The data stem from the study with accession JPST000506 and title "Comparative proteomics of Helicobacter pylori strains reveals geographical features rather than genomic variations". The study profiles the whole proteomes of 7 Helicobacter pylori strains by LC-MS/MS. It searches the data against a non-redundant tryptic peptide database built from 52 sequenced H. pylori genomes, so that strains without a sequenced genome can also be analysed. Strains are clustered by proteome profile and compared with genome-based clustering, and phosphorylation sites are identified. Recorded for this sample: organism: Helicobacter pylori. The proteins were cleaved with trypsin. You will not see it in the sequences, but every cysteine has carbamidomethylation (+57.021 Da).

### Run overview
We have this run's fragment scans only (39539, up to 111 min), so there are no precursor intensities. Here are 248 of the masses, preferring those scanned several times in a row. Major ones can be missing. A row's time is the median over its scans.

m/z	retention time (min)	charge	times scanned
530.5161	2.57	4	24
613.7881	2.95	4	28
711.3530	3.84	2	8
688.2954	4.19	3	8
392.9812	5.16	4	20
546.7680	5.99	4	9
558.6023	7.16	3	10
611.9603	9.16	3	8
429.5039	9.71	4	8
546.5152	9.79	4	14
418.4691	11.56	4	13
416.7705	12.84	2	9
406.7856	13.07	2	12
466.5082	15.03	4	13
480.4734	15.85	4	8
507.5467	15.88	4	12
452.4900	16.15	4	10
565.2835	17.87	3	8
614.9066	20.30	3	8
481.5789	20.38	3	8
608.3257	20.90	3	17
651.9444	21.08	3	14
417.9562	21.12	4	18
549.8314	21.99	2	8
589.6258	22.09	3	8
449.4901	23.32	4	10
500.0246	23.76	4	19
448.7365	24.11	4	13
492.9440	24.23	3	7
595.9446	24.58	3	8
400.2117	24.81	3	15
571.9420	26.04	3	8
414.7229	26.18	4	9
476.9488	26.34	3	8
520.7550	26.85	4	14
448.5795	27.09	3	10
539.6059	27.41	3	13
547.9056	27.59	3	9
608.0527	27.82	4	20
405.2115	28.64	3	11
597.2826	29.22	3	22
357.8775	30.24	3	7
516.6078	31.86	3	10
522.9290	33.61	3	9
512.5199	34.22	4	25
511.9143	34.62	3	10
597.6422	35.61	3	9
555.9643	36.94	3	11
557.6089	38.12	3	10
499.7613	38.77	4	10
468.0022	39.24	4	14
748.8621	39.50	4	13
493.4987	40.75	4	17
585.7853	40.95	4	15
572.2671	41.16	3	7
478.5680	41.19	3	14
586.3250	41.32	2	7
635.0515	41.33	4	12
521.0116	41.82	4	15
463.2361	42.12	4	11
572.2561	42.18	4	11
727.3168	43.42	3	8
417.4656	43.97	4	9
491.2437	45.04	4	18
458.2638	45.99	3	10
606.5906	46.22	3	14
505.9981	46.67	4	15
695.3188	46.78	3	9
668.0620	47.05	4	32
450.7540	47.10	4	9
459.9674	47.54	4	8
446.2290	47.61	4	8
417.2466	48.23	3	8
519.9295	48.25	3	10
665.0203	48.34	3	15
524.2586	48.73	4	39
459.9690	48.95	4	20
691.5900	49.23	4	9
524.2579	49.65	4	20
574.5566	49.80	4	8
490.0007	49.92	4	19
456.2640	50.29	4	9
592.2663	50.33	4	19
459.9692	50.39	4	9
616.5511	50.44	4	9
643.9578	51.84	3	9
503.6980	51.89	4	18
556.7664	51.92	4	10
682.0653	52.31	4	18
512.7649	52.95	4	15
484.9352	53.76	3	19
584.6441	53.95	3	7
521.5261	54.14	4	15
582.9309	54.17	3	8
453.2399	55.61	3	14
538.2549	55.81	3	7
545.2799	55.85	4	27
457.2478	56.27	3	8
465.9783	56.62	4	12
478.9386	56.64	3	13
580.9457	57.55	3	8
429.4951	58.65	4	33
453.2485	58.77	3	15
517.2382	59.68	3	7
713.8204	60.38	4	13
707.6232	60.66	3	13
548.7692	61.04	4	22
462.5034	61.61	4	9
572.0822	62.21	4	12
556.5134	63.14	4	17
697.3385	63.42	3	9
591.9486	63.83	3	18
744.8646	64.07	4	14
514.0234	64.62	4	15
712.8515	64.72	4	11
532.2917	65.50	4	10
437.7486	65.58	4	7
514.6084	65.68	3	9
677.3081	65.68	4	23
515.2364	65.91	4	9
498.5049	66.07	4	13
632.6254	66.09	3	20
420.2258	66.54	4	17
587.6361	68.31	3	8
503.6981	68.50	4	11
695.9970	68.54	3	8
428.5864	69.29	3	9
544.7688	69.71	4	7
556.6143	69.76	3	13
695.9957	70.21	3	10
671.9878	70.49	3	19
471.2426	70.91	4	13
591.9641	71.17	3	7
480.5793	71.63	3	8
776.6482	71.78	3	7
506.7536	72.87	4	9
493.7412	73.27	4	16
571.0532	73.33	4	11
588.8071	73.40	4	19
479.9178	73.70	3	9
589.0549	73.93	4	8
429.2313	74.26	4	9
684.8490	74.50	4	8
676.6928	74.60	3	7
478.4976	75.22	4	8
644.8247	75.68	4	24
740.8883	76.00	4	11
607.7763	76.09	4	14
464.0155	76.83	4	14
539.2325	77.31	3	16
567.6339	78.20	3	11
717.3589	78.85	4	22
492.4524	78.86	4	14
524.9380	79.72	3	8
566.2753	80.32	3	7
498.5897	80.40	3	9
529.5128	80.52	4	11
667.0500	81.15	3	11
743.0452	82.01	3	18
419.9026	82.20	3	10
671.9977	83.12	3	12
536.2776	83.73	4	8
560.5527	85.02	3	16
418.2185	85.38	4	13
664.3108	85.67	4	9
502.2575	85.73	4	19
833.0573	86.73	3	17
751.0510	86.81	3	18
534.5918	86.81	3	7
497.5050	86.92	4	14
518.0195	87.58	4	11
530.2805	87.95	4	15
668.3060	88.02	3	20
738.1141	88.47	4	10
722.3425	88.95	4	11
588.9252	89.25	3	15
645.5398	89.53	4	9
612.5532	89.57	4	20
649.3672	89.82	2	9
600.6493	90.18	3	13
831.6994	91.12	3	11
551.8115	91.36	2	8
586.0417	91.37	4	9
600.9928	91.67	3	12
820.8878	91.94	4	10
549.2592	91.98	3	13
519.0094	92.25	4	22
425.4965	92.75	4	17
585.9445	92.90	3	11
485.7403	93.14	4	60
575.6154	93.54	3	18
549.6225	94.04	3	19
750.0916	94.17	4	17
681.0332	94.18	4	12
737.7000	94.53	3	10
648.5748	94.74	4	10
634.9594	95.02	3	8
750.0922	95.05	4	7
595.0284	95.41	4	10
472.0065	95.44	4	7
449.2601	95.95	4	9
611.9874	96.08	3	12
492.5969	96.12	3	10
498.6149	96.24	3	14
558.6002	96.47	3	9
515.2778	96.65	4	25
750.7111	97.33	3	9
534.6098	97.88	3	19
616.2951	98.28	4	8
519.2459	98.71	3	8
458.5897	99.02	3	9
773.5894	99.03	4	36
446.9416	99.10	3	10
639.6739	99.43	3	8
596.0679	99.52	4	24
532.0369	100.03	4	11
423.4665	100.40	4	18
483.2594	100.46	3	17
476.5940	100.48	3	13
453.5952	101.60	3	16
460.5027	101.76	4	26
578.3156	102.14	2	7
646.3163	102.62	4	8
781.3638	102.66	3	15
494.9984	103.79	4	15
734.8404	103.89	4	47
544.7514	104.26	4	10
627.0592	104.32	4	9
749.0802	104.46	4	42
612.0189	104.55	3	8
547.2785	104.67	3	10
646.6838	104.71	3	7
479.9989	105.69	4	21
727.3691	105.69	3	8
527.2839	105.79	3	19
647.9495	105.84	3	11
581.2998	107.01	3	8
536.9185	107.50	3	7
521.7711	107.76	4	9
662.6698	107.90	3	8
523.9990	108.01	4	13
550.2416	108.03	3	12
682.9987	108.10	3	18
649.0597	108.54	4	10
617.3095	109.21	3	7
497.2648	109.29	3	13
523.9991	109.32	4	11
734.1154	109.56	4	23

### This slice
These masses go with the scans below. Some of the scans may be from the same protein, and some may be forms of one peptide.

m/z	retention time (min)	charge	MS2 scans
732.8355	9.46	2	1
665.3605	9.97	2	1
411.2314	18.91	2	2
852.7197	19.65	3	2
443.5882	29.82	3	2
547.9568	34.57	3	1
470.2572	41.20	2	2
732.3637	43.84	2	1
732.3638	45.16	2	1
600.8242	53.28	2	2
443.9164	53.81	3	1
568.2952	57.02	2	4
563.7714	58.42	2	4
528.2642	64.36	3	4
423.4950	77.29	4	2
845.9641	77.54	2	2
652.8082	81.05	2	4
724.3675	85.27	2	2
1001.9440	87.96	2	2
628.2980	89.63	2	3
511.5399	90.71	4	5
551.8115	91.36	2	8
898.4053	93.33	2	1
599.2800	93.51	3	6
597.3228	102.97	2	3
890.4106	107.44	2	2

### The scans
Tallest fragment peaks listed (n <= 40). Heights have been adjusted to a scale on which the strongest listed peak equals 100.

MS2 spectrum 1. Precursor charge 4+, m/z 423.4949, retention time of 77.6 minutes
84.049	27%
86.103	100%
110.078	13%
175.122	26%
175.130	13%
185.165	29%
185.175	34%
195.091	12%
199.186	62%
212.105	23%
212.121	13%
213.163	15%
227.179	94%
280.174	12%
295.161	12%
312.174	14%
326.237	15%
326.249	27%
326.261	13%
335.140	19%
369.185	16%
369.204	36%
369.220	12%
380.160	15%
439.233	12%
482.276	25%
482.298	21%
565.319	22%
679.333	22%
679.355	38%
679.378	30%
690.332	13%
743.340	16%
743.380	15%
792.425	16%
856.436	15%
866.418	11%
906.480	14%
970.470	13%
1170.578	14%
Potential peptides:
- ILVIQGPNLNM(ox)LGHR [firm, 99%]
Source protein: 3-dehydroquinate dehydratase (aroQ, Q48255)
Explained peaks: {"175.12": "y1", "199.19": "a2", "227.18": "b2", "295.16": "y2-NH3", "312.17": "y2", "326.25": "b3", "369.20": "y3", "439.23": "int PNLN", "482.28": "y4", "565.32": "y5-CH4SO", "679.38": "y6-CH4SO", "743.38": "y6", "856.44": "y7", "970.47": "y8"}

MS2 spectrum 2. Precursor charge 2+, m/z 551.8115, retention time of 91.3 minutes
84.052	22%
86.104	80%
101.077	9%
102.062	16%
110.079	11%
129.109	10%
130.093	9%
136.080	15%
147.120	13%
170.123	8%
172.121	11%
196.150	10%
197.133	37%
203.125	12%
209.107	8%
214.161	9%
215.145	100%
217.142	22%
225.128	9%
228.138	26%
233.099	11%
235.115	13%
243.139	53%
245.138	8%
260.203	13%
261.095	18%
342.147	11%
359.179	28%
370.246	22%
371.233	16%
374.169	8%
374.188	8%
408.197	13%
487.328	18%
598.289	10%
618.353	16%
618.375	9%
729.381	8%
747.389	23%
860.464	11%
Potential peptides:
- ELLEMVQIK [firm, 99%]
Source protein: a variant or close relative of Histidine--tRNA ligase (hisS, P56455)
Explained peaks: {"147.12": "y1", "215.15": "a2", "225.13": "b2-H2O", "243.14": "b2", "260.20": "y2", "359.18": "int MVQ", "370.25": "y3-H2O", "371.23": "y3-NH3", "487.33": "y4", "598.29": "b5-H2O", "618.38": "y5", "729.38": "y6-H2O", "747.39": "y6", "860.46": "y7"}

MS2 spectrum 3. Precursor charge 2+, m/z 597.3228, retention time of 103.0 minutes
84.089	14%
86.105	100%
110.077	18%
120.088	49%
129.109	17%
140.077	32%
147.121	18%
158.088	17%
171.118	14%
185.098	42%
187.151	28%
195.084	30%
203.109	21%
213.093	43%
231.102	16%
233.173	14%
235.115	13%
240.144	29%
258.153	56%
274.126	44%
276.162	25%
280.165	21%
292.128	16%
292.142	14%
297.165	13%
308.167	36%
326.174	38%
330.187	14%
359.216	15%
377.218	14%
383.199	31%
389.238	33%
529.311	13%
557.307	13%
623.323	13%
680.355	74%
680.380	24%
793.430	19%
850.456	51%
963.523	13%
Potential peptides:
- ETLGLGSFIEK [firm, 99%]
Source protein: Hop family outer membrane protein HopF (hopF, A0ABD7CBK3)
Explained peaks: {"203.11": "a2", "213.09": "b2-H2O", "231.10": "b2", "258.15": "y2-H2O", "276.16": "y2", "292.13": "int GSF", "326.17": "b3-H2O", "383.20": "b4-H2O", "389.24": "y3", "623.32": "y5", "680.36": "y6", "793.43": "y7", "850.46": "y8", "963.52": "y9"}

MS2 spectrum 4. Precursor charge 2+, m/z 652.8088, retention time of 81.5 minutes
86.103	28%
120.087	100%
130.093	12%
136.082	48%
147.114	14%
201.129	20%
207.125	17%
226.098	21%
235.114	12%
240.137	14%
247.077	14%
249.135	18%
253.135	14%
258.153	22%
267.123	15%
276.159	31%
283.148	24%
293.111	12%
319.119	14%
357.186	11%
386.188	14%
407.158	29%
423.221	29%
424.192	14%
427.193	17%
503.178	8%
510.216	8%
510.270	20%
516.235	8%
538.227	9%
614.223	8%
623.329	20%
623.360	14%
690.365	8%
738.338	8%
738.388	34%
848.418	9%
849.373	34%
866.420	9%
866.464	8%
Potential peptides:
- AGFYQDLSFEK [firm, 99%]
Source protein: Alpha-(1,3)-fucosyltransferase (fucTa, Q9L8S4)
Explained peaks: {"147.11": "y1", "258.15": "y2-H2O", "276.16": "y2", "407.16": "int YQD", "423.22": "y3", "510.27": "y4", "623.33": "y5", "738.39": "y6", "848.42": "y7-H2O", "849.37": "y7-NH3", "866.42": "y7"}

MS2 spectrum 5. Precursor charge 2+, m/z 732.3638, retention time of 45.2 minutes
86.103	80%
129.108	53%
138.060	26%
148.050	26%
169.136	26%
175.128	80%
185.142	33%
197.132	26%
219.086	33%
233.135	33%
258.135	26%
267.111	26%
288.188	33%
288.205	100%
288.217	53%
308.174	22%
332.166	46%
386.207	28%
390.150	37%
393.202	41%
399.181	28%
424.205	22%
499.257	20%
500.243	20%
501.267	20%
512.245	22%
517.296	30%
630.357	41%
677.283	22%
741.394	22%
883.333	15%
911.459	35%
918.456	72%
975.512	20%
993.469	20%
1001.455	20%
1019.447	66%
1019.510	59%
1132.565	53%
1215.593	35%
Potential peptides:
- LAM(ox)LTCQINDLR [good, 90%]
Source protein: Phenylalanine--tRNA ligase alpha subunit (pheS, P56146)
Explained peaks: {"288.21": "y2", "332.17": "b3", "386.21": "y3-NH3", "390.15": "int TCQ", "499.26": "y4-H2O", "500.24": "y4-NH3", "630.36": "y5", "741.39": "y6-NH3", "918.46": "y7", "1019.51": "y8", "1132.57": "y9"}

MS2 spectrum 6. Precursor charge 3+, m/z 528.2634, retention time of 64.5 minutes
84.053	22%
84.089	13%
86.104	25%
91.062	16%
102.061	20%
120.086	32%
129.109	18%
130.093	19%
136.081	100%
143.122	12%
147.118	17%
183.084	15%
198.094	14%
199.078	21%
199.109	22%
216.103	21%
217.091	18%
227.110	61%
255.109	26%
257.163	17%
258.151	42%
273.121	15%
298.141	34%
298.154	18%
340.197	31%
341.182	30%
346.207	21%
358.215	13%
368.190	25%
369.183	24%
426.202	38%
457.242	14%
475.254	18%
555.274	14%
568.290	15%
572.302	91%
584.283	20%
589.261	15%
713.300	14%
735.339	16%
Potential peptides:
- QSGIFSEVYPEAQK [firm, 99%]
Source protein: Histidine--tRNA ligase (hisS, P56455)
Explained peaks: {"147.12": "y1", "198.09": "b2-H2O", "199.08": "b2-NH3", "216.10": "b2", "255.11": "b3-H2O", "257.16": "y2-H2O", "258.15": "y2-NH3", "273.12": "b3", "298.14": "int PEA", "346.21": "y3", "368.19": "y6++", "369.18": "b4-NH3", "426.20": "int PEAQ", "457.24": "y4-H2O", "475.25": "y4", "555.27": "y5-NH3", "572.30": "y5", "735.34": "y6"}

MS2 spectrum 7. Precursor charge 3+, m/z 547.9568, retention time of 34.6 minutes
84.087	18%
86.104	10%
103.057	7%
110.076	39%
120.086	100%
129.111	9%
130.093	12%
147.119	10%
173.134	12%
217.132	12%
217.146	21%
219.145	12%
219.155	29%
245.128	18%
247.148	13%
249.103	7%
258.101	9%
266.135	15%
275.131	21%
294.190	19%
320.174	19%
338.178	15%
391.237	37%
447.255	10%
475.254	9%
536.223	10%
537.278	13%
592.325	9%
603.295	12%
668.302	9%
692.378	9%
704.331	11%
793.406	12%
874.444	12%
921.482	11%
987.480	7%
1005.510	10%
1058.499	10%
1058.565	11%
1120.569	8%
Potential peptides:
- FVSLHHQTLGMPFK [firm, 99%]
Source protein: Histidine--tRNA ligase (hisS, P56455)
Explained peaks: {"219.15": "a2", "247.15": "b2", "294.19": "y2", "338.18": "y6-NH3++", "391.24": "y3", "447.26": "b4", "692.38": "y6", "793.41": "y7", "921.48": "y8", "1058.57": "y9", "1120.57": "b10"}

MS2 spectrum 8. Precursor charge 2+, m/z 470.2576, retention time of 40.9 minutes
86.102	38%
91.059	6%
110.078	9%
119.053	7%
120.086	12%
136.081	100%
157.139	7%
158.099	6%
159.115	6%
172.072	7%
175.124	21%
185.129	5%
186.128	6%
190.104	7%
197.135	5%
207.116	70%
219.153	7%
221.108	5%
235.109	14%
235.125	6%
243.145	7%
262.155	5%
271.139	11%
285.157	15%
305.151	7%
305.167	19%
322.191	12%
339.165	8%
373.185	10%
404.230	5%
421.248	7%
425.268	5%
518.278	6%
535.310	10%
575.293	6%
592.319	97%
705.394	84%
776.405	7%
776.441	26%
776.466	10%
Potential peptides:
- YAIGNVFR [firm, 99%]
Source protein: Histidine--tRNA ligase (hisS, P56455)
Explained peaks: {"136.08": "a1", "158.10": "y1-NH3", "172.07": "int GN", "175.12": "y1", "185.13": "int AI", "207.12": "a2", "235.11": "b2", "271.14": "int GNV", "285.16": "int IGN", "305.17": "y2-NH3", "322.19": "y2", "404.23": "y3-NH3", "421.25": "y3", "518.28": "y4-NH3", "535.31": "y4", "575.29": "y5-NH3", "592.32": "y5", "705.39": "y6", "776.44": "y7"}

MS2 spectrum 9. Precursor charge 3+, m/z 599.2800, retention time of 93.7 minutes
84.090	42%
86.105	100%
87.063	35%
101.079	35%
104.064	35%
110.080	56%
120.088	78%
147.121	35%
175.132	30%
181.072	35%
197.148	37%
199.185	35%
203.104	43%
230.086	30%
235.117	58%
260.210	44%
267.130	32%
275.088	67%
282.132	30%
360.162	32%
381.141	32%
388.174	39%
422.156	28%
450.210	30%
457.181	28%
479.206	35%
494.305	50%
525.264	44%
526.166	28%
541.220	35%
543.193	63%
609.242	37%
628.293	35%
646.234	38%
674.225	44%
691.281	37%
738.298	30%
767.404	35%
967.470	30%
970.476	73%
Potential peptides:
- NM(ox)HSGMQLNCLSFLK [fair, 80%]
- NMHSGM(ox)QLNCLSFLK [speculative, 10%]
Localization is not certain.
Source protein: Histidine--tRNA ligase (hisS, P56455)
Explained peaks for the leading candidate: {"381.14": "b3-H2O", "479.21": "b5-CH4SO", "494.31": "y4", "526.17": "b5-NH3", "543.19": "b5", "646.23": "a6", "674.23": "b6", "738.30": "b7-CH4SO", "767.40": "y6"}

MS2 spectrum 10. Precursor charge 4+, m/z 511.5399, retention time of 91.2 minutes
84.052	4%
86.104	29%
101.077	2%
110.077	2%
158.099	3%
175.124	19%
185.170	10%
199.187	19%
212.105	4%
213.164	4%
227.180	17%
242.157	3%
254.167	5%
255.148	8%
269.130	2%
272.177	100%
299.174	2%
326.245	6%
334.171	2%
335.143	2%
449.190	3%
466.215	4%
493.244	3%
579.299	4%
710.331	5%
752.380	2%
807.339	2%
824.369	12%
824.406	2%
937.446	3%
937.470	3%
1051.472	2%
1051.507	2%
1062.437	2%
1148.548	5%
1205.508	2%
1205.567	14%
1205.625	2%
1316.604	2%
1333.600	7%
Against scan 1, this peptide measures about 352.18 Da heavier. Recurring here: scan 1's b2, b3 and y1.
Potential peptides:
- ILVIQGPNLNMLGHRDPR [tentative, 60%]
- another sequence or form [tentative, 40%]
Source protein: 3-dehydroquinate dehydratase (aroQ, Q48255), if the peptide is right
Explained peaks: {"158.10": "y1-NH3", "175.12": "y1", "199.19": "a2", "212.11": "int PN", "213.16": "int LV", "227.18": "b2", "255.15": "y2-NH3", "272.18": "y2", "299.17": "int IQG", "326.25": "b3", "466.22": "int GHRD"}

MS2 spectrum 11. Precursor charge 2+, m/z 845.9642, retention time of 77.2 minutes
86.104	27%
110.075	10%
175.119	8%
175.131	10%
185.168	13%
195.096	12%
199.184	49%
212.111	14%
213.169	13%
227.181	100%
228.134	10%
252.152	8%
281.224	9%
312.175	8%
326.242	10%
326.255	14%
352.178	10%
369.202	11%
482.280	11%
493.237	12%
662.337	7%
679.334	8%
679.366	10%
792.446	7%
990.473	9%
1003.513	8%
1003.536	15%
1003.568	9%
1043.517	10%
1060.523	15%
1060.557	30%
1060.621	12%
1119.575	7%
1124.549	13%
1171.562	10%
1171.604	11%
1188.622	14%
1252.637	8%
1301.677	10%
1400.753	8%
Same neutral mass as scan 1, at another charge and at about the same time. Recurring here: that scan's b2, b3, y1, y2, y3 and y4.
Potential peptides:
- ILVIQGPNLNM(ox)LGHR [firm, 99%]
Source protein: 3-dehydroquinate dehydratase (aroQ, Q48255)
Explained peaks: {"175.12": "y1", "199.18": "a2", "227.18": "b2", "312.18": "y2", "326.24": "b3", "352.18": "y3-NH3", "369.20": "y3", "482.28": "y4", "679.37": "y6-CH4SO", "792.45": "y7-CH4SO", "1003.54": "y9-CH4SO", "1060.56": "y10-CH4SO", "1124.55": "y10", "1188.62": "y11-CH4SO", "1252.64": "y11"}

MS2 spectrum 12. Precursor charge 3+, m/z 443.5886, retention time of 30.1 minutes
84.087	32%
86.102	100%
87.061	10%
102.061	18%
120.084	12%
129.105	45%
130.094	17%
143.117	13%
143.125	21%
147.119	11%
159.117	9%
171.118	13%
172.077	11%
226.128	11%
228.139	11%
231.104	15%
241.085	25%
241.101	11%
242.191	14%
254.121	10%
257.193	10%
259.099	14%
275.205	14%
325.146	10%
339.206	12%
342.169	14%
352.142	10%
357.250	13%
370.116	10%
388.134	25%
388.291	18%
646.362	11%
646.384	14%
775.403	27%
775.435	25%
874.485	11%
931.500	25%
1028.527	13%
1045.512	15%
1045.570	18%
Potential peptides:
- IGLNGVEEELKK [firm, 99%]
Source protein: Histidine--tRNA ligase (hisS, P56455)
Explained peaks: {"129.11": "y1-H2O", "143.12": "a2", "171.12": "b2", "275.21": "y2", "388.13": "int EEE", "388.29": "y3", "646.38": "y5", "775.44": "y6", "874.49": "y7", "931.50": "y8", "1028.53": "y9-NH3", "1045.57": "y9"}

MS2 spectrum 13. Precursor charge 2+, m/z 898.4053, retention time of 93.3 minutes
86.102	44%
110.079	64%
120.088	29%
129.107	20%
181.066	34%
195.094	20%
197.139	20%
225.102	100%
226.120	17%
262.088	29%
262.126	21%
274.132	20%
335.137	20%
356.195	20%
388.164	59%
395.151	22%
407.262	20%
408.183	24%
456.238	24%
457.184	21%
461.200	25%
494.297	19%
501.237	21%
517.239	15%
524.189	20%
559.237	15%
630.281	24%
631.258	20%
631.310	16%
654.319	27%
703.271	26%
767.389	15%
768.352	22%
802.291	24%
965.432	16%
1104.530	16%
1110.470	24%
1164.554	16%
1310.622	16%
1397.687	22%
Potential peptides:
- NM(ox)HSGMQLNCLSFLK [good, 90%]
Source protein: Histidine--tRNA ligase (hisS, P56455)
Explained peaks: {"262.09": "b2", "407.26": "y3", "494.30": "y4", "767.39": "y6", "802.29": "b7", "965.43": "b9-CH4SO", "1310.62": "y11", "1397.69": "y12"}

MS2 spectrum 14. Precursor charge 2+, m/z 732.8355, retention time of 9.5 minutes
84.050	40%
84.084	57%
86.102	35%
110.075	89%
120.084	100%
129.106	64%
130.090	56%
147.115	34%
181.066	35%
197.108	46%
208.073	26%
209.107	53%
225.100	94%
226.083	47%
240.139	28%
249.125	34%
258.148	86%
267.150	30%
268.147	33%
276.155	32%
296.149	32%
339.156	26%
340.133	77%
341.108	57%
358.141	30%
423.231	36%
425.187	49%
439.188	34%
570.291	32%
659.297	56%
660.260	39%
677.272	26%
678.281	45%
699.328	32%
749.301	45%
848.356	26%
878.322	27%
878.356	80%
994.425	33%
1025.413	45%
Potential peptides:
- QNDLSHAEFFEK [firm, 99%]
Source protein: Histidine--tRNA ligase (hisS, P56455)
Explained peaks: {"130.09": "y1-NH3", "147.12": "y1", "209.11": "int HA", "225.10": "b2-H2O", "226.08": "b2-NH3", "258.15": "y2-H2O", "276.16": "y2", "339.16": "b6-H2O++", "340.13": "b3-H2O", "341.11": "b3-NH3", "358.14": "b3", "423.23": "y3", "439.19": "b8-H2O++", "570.29": "y4", "678.28": "b6-NH3", "699.33": "y5", "749.30": "b7-NH3", "878.36": "b8-NH3", "994.43": "y8", "1025.41": "b9-NH3"}

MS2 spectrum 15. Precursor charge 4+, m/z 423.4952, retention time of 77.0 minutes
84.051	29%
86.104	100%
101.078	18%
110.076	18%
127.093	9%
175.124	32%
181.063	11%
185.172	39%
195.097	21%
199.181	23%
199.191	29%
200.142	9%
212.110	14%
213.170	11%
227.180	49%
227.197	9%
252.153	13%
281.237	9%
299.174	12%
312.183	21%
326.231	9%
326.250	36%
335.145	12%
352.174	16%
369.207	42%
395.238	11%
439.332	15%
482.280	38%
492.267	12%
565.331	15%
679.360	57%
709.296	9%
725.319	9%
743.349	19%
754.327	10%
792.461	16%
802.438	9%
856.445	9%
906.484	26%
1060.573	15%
Same precursor as scan 1. The peaks in common include scan 1's b2, b3, y1, y2, y3, y4 and y7.
Potential peptides:
- ILVIQGPNLNM(ox)LGHR [firm, 99%]
Source protein: 3-dehydroquinate dehydratase (aroQ, Q48255)
Explained peaks: {"110.08": "immonium H", "175.12": "y1", "199.18": "a2", "227.18": "b2", "299.17": "int IQG", "312.18": "y2", "326.25": "b3", "352.17": "y3-NH3", "369.21": "y3", "439.33": "b4", "482.28": "y4", "565.33": "y5-CH4SO", "743.35": "y6", "792.46": "y7-CH4SO", "856.45": "y7", "1060.57": "y10-CH4SO"}

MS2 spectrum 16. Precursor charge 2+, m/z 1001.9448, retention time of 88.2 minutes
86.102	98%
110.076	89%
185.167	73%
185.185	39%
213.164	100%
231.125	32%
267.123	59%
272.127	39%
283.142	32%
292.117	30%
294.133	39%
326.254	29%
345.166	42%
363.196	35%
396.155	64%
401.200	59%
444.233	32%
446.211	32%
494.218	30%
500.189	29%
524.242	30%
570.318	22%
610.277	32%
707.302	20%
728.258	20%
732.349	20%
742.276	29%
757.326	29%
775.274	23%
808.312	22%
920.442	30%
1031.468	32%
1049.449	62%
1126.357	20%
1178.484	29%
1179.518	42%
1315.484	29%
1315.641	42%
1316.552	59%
Potential peptides:
- VLIACMHEEYFSYANR [good, 90%]
Source protein: Histidine--tRNA ligase (hisS, P56455)
Explained peaks: {"185.17": "a2", "213.16": "b2", "272.13": "y2-NH3", "326.25": "b3", "396.16": "int HEE", "610.28": "y5", "920.44": "y7", "1031.47": "y8-H2O", "1049.45": "y8", "1178.48": "y9"}

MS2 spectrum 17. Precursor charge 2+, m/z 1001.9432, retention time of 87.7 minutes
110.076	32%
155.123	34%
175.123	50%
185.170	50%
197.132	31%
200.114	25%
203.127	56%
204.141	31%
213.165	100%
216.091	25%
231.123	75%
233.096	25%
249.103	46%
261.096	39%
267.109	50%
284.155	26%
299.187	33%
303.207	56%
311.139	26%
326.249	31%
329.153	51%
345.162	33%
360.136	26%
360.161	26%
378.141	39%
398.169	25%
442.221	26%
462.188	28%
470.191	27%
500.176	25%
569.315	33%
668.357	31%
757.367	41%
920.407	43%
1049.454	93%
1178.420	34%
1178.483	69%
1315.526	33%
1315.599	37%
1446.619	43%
Same precursor as scan 16 and at about the same time. Recurring here: scan 16's b2, b3, y8 and y9.
Potential peptides:
- VLIACMHEEYFSYANR [firm, 99%]
Source protein: Histidine--tRNA ligase (hisS, P56455)
Explained peaks: {"175.12": "y1", "185.17": "a2", "213.17": "b2", "326.25": "b3", "345.16": "int IAC", "398.17": "int YFS", "500.18": "int ACMH", "757.37": "y6", "920.41": "y7", "1049.45": "y8", "1178.48": "y9", "1315.60": "y10", "1446.62": "y11"}

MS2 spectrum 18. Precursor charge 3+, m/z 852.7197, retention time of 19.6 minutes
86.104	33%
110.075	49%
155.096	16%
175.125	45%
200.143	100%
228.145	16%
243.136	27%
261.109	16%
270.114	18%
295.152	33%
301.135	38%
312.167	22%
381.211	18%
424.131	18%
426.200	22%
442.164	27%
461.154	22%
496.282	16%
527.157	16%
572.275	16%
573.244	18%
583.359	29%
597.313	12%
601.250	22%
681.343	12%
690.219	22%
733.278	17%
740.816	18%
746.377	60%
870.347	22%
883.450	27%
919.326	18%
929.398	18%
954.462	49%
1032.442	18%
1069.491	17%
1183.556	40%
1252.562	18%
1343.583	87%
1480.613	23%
Potential peptides:
- NILENDTIYHCNDAHYSALHR [firm, 99%]
Source protein: Alpha-(1,3)-fucosyltransferase (fucTa, Q9L8S4)
Explained peaks: {"175.13": "y1", "200.14": "a2", "295.15": "y2-NH3", "312.17": "y2", "461.15": "int YHC", "496.28": "y4", "527.16": "int HCND", "740.82": "y12++", "746.38": "y6", "870.35": "y14-NH3++", "883.45": "y7", "929.40": "y15++", "954.46": "y8", "1069.49": "y9", "1183.56": "y10", "1343.58": "y11", "1480.61": "y12"}

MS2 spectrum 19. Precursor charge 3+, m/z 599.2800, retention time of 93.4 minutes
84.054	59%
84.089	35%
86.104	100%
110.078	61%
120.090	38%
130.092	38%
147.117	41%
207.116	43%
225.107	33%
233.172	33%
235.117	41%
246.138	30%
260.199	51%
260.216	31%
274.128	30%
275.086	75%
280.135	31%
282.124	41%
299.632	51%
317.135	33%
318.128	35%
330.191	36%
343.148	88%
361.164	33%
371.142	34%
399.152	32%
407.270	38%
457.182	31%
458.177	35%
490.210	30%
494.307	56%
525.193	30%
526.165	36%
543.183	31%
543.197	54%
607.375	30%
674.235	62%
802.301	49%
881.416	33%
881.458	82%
The same neutral mass as scan 13, in a different charge state and at about the same time. The peaks in common include that scan's b7, y3 and y4.
Potential peptides:
- NM(ox)HSGMQLNCLSFLK [firm, 98%]
Source protein: Histidine--tRNA ligase (hisS, P56455)
Explained peaks: {"147.12": "y1", "260.20": "y2", "282.12": "int HSG", "317.14": "int GMQ", "371.14": "a3", "399.15": "b3", "407.27": "y3", "458.18": "b8++", "494.31": "y4", "525.19": "b5-H2O", "526.17": "b5-NH3", "543.20": "b5", "607.38": "y5", "674.24": "b6", "802.30": "b7", "881.46": "y7"}

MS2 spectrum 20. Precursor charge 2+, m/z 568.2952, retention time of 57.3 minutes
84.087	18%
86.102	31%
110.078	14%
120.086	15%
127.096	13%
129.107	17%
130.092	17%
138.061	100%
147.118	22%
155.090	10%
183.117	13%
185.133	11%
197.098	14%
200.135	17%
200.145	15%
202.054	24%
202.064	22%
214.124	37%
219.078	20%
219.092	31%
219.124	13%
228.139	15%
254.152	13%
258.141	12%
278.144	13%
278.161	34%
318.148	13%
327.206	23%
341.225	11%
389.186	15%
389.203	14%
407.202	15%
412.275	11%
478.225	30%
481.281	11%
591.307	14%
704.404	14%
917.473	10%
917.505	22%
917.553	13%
Potential peptides:
- AM(ox)VNILAEMK [firm, 99%]
Source protein: 3-dehydroquinate dehydratase (aroQ, Q48255)
Explained peaks: {"147.12": "y1", "219.08": "b2", "254.15": "b3-CH4SO", "278.16": "y2", "318.15": "b3", "327.21": "int VNI", "389.19": "y3-H2O", "407.20": "y3", "478.23": "y4", "481.28": "b5-CH4SO", "591.31": "y5", "704.40": "y6", "917.51": "y8"}

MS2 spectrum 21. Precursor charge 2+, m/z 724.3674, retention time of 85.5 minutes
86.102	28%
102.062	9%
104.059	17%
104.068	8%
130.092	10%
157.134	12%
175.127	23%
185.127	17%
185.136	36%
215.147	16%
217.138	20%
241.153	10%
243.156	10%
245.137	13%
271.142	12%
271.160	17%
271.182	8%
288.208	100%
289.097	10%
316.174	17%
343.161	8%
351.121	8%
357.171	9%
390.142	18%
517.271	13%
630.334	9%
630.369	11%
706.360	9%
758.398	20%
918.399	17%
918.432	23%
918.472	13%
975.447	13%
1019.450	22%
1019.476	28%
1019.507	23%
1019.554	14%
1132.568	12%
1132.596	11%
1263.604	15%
Against scan 5, the neutral mass is about 15.99 Da lighter. The peaks in common include that scan's y2, y5, y8 and y9. Shifted by that mass: that scan's b3 to 316.17.
Potential peptides:
- LAMLTCQINDLR [firm, 99%]
Source protein: Phenylalanine--tRNA ligase alpha subunit (pheS, P56146)
Explained peaks: {"157.13": "a2", "185.13": "b2", "271.18": "y2-NH3", "288.21": "y2", "316.17": "b3", "343.16": "int IND", "390.14": "int TCQ", "517.27": "y4", "630.37": "y5", "758.40": "y6", "918.43": "y7", "1019.51": "y8", "1132.57": "y9", "1263.60": "y10"}

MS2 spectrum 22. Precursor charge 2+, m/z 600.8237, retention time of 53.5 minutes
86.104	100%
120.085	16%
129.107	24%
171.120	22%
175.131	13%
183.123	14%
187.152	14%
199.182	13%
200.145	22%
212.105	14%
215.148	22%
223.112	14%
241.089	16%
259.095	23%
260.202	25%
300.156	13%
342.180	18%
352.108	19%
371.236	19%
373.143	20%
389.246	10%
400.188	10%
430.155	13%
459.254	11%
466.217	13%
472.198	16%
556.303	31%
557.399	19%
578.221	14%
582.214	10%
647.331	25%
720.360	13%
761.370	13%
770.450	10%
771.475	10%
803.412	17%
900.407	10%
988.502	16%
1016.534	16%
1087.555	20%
Potential peptides:
- IGLNGVEEELK [firm, 99%]
Source protein: Histidine--tRNA ligase (hisS, P56455)
Explained peaks: {"171.12": "b2", "260.20": "y2", "371.24": "y3-H2O", "389.25": "y3", "459.25": "y8++", "647.33": "y5", "803.41": "y7", "900.41": "y8-NH3", "1087.56": "y10"}

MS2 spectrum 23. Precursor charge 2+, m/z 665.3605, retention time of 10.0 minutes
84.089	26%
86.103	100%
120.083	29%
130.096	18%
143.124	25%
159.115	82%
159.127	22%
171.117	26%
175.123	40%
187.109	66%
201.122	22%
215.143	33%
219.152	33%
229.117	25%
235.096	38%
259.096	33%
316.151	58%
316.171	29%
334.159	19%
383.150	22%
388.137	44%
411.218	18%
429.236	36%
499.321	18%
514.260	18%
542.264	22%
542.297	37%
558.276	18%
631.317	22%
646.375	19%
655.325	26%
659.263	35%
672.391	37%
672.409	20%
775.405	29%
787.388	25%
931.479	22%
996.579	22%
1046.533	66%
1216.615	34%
Potential peptides:
- IGLDGVEEELKK [good, 95%]
Source protein: Histidine--tRNA ligase (hisS, P56455) (or a close relative)
Explained peaks: {"171.12": "b2", "429.24": "y7-NH3++", "499.32": "y4-H2O", "646.38": "y5", "775.41": "y6", "931.48": "y8", "1046.53": "y9", "1216.62": "y11"}

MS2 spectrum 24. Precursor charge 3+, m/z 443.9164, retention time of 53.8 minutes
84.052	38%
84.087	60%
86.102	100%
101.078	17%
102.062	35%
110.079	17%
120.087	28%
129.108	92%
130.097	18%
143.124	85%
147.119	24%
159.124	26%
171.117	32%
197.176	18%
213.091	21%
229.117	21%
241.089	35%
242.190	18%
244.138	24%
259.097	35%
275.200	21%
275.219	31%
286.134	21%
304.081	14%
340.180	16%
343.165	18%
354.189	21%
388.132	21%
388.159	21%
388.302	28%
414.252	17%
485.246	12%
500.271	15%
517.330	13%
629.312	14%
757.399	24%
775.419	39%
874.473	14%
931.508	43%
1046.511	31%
Same neutral mass as scan 23, at another charge, but 44 min later. Recurring here: that scan's b2, y6 and y9.
Potential peptides:
- IGLDGVEEELKK [good, 90%]
- IGLNGVEEELKK with an M+1 precursor [speculative, 5%]
Another sequence also explains some of the peaks.
Source protein: Histidine--tRNA ligase (hisS, P56455) (or a close relative)
Explained peaks for the leading candidate: {"143.12": "a2", "171.12": "b2", "275.20": "y2", "286.13": "int GLD", "343.17": "int GLDG", "388.13": "int EEE", "388.30": "y3", "500.27": "int EELK", "517.33": "y4", "757.40": "y6-H2O", "775.42": "y6", "874.47": "y7", "931.51": "y8", "1046.51": "y9"}

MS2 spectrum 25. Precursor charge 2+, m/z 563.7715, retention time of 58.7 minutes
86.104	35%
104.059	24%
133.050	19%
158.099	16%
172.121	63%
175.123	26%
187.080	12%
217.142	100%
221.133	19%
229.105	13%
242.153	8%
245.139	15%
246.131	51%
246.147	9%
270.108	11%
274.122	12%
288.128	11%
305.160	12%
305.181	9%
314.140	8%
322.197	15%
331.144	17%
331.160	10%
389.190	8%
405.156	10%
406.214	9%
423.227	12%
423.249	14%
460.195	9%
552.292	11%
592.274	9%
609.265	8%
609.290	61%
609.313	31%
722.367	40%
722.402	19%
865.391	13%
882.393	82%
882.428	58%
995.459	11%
Potential peptides:
- MICLGETFR [firm, 99%]
Source protein: Phenylalanine--tRNA ligase alpha subunit (pheS, P56146)
Explained peaks: {"158.10": "y1-NH3", "175.12": "y1", "217.14": "a2", "245.14": "b2", "246.13": "int IC-CO", "270.11": "int GET-H2O", "274.12": "int IC", "288.13": "int GET", "305.16": "y5++", "322.20": "y2", "331.14": "int CLG", "405.16": "b3", "406.21": "y3-NH3", "423.23": "y3", "460.20": "int CLGE", "552.29": "y4", "592.27": "y5-NH3", "609.29": "y5", "722.37": "y6", "865.39": "y7-NH3", "882.43": "y7", "995.46": "y8"}

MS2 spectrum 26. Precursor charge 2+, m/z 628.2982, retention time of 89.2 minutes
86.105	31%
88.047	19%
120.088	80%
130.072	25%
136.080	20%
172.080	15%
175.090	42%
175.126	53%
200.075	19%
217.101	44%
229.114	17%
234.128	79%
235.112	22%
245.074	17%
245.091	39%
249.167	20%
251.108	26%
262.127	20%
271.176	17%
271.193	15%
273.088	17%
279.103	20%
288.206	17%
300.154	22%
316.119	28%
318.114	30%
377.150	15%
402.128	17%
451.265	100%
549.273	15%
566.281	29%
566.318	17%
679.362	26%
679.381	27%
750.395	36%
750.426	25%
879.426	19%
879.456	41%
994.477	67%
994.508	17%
Potential peptides:
- NFDEAIDYIR [firm, 99%]
Source protein: Alpha-(1,3)-fucosyltransferase (fucTa, Q9L8S4)
Explained peaks: {"175.13": "y1", "234.13": "a2", "245.07": "int DE", "245.09": "b2-NH3", "251.11": "int DY-CO", "262.13": "b2", "271.18": "y2-NH3", "279.10": "int DY", "288.21": "y2", "300.15": "int AID", "316.12": "int DEA", "377.15": "b3", "451.27": "y3", "549.27": "y4-NH3", "566.28": "y4", "679.38": "y5", "750.43": "y6", "879.46": "y7", "994.48": "y8"}

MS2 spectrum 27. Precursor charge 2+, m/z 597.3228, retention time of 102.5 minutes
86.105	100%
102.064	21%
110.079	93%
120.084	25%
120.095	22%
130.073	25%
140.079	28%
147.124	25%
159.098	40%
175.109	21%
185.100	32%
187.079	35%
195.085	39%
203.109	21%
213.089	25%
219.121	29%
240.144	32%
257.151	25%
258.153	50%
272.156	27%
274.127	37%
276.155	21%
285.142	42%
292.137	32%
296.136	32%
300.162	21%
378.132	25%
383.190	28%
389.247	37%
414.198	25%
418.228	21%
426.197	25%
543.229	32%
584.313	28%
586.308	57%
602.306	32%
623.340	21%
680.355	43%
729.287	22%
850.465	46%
Same precursor as scan 3. Recurring here: scan 3's y2, y6 and y8.
Potential peptides:
- ETLGLGSFIEK [firm, 99%]
Source protein: Hop family outer membrane protein HopF (hopF, A0ABD7CBK3)
Explained peaks: {"213.09": "b2-H2O", "272.16": "int TLG", "276.16": "y2", "383.19": "b4-H2O", "623.34": "y5", "680.36": "y6", "850.47": "y8"}

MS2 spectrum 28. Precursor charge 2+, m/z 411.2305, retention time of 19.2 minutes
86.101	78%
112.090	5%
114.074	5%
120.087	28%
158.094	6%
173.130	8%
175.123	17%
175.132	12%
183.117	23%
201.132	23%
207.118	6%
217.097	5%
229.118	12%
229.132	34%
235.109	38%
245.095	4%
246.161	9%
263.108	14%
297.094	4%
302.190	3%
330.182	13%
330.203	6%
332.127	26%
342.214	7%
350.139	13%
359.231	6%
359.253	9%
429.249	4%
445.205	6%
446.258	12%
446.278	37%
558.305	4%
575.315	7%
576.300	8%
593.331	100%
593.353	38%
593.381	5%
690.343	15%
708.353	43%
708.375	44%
Potential peptides:
- IDFSIAR [firm, 99%]
Source protein: Histidine--tRNA ligase (hisS, P56455)
Explained peaks: {"112.09": "immonium R-NH3", "158.09": "y1-NH3", "175.12": "y1", "207.12": "int FS-CO", "217.10": "int FS-H2O", "229.12": "b2", "229.13": "y2-NH3", "235.11": "int FS", "246.16": "y2", "263.11": "int DF", "332.13": "int DFS-H2O", "342.21": "y3-NH3", "350.14": "int DFS", "359.23": "y3", "429.25": "y4-NH3", "445.21": "b4-H2O", "446.28": "y4", "558.31": "b5-H2O", "575.32": "y5-H2O", "576.30": "b5", "593.33": "y5", "690.34": "y6-H2O", "708.38": "y6"}

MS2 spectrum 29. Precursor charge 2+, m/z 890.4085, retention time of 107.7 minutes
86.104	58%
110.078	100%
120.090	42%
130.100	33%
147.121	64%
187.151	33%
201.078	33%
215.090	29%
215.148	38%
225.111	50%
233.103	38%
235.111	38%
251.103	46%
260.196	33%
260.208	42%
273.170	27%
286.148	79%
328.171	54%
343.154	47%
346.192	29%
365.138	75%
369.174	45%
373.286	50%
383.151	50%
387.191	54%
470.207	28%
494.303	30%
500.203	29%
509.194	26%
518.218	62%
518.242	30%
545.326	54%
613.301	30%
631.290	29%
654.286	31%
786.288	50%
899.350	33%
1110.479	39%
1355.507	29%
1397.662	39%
Relative to scan 13, this peptide measures about 15.99 Da lighter. Shared peaks include scan 13's y4 and y12. Shifted by that mass: that scan's b7 to 786.29.
Potential peptides:
- NMHSGMQLNCLSFLK [good, 90%]
Source protein: Histidine--tRNA ligase (hisS, P56455)
Explained peaks: {"260.20": "y2", "365.14": "b3-H2O", "383.15": "b3", "494.30": "y4", "509.19": "b5-H2O", "786.29": "b7", "899.35": "b8", "1355.51": "b12-H2O", "1397.66": "y12"}

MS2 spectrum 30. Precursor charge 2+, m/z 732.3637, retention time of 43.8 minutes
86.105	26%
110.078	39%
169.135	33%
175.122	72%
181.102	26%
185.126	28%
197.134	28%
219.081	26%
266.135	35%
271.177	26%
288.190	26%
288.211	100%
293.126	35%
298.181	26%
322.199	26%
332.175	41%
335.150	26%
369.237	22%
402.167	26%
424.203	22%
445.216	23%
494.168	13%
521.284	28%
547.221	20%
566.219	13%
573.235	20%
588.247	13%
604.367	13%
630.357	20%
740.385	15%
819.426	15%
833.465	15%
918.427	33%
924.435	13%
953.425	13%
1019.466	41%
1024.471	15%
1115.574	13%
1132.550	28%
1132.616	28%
Same precursor as scan 5. Recurring here: scan 5's b3, y2, y5 and y9.
Potential peptides:
- LAM(ox)LTCQINDLR [firm, 99%]
Source protein: Phenylalanine--tRNA ligase alpha subunit (pheS, P56146)
Explained peaks: {"175.12": "y1", "185.13": "b2", "271.18": "y2-NH3", "288.21": "y2", "332.18": "b3", "630.36": "y5", "740.39": "y6-H2O", "918.43": "y7", "1019.47": "y8", "1115.57": "y9-NH3", "1132.55": "y9"}

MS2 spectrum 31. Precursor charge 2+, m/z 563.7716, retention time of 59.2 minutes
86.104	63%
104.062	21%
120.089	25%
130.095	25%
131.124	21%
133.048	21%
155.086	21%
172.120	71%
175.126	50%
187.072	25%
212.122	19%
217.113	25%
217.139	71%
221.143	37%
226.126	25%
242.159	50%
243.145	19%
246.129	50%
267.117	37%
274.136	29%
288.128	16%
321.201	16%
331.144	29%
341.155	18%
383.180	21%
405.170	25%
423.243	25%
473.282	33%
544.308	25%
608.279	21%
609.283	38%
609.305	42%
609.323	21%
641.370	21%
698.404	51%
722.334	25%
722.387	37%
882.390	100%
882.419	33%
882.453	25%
Potential peptides:
- MICLGETFR [firm, 99%]
Source protein: Phenylalanine--tRNA ligase alpha subunit (pheS, P56146)
Explained peaks: {"133.05": "immonium C(cam)", "175.13": "y1", "217.14": "a2", "405.17": "b3", "423.24": "y3", "609.31": "y5", "722.39": "y6", "882.42": "y7"}

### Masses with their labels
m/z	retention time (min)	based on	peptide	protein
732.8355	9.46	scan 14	QNDLSHAEFFEK	hisS
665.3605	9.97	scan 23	IGLDGVEEELKK	hisS (or a close relative)
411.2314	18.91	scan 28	IDFSIAR	hisS
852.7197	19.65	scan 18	NILENDTIYHCNDAHYSALHR	fucTa
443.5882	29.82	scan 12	IGLNGVEEELKK	hisS
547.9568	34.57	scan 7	FVSLHHQTLGMPFK	hisS
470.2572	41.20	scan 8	YAIGNVFR	hisS
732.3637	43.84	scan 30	LAM(ox)LTCQINDLR	pheS
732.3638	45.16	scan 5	LAM(ox)LTCQINDLR	pheS
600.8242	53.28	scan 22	IGLNGVEEELK	hisS
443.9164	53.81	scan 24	IGLDGVEEELKK	hisS (or a close relative)
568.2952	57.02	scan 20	AM(ox)VNILAEMK	aroQ
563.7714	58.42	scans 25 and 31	MICLGETFR	pheS
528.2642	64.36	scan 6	QSGIFSEVYPEAQK	hisS
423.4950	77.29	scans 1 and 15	ILVIQGPNLNM(ox)LGHR	aroQ
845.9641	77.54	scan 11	ILVIQGPNLNM(ox)LGHR	aroQ
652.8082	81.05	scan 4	AGFYQDLSFEK	fucTa
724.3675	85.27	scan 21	LAMLTCQINDLR	pheS
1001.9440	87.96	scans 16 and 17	VLIACMHEEYFSYANR	hisS
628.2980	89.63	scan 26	NFDEAIDYIR	fucTa
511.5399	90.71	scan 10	ILVIQGPNLNMLGHRDPR (uncertain)	aroQ, if the peptide is right
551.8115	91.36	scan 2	ELLEMVQIK	a variant or close relative of hisS
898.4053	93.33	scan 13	NM(ox)HSGMQLNCLSFLK	hisS
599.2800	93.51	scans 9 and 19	NM(ox)HSGMQLNCLSFLK	hisS
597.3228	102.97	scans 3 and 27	ETLGLGSFIEK	hopF
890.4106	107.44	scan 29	NMHSGMQLNCLSFLK	hisS

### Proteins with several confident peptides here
- Scans 1, 11, 15 and 20: 2 peptides of 3-dehydroquinate dehydratase (aroQ, Q48255). These scans cover residues 3-17 and 140-149 of its 167 residues. Scan 10 may belong here too.
- Scans 2, 6, 7, 8, 9, 12, 13, 14, 16, 17, 19, 22, 23, 24, 28 and 29: 11 peptides of Histidine--tRNA ligase (hisS, P56455) or of its close relatives.
- Scans 4, 18 and 26: 3 peptides of Alpha-(1,3)-fucosyltransferase (fucTa, Q9L8S4). These scans cover residues 284-293, 318-328 and 335-355 of its 462 residues.
- Scans 5, 21, 25, 30 and 31: 2 peptides of Phenylalanine--tRNA ligase alpha subunit (pheS, P56146). These scans cover residues 179-187 and 304-315 of its 328 residues.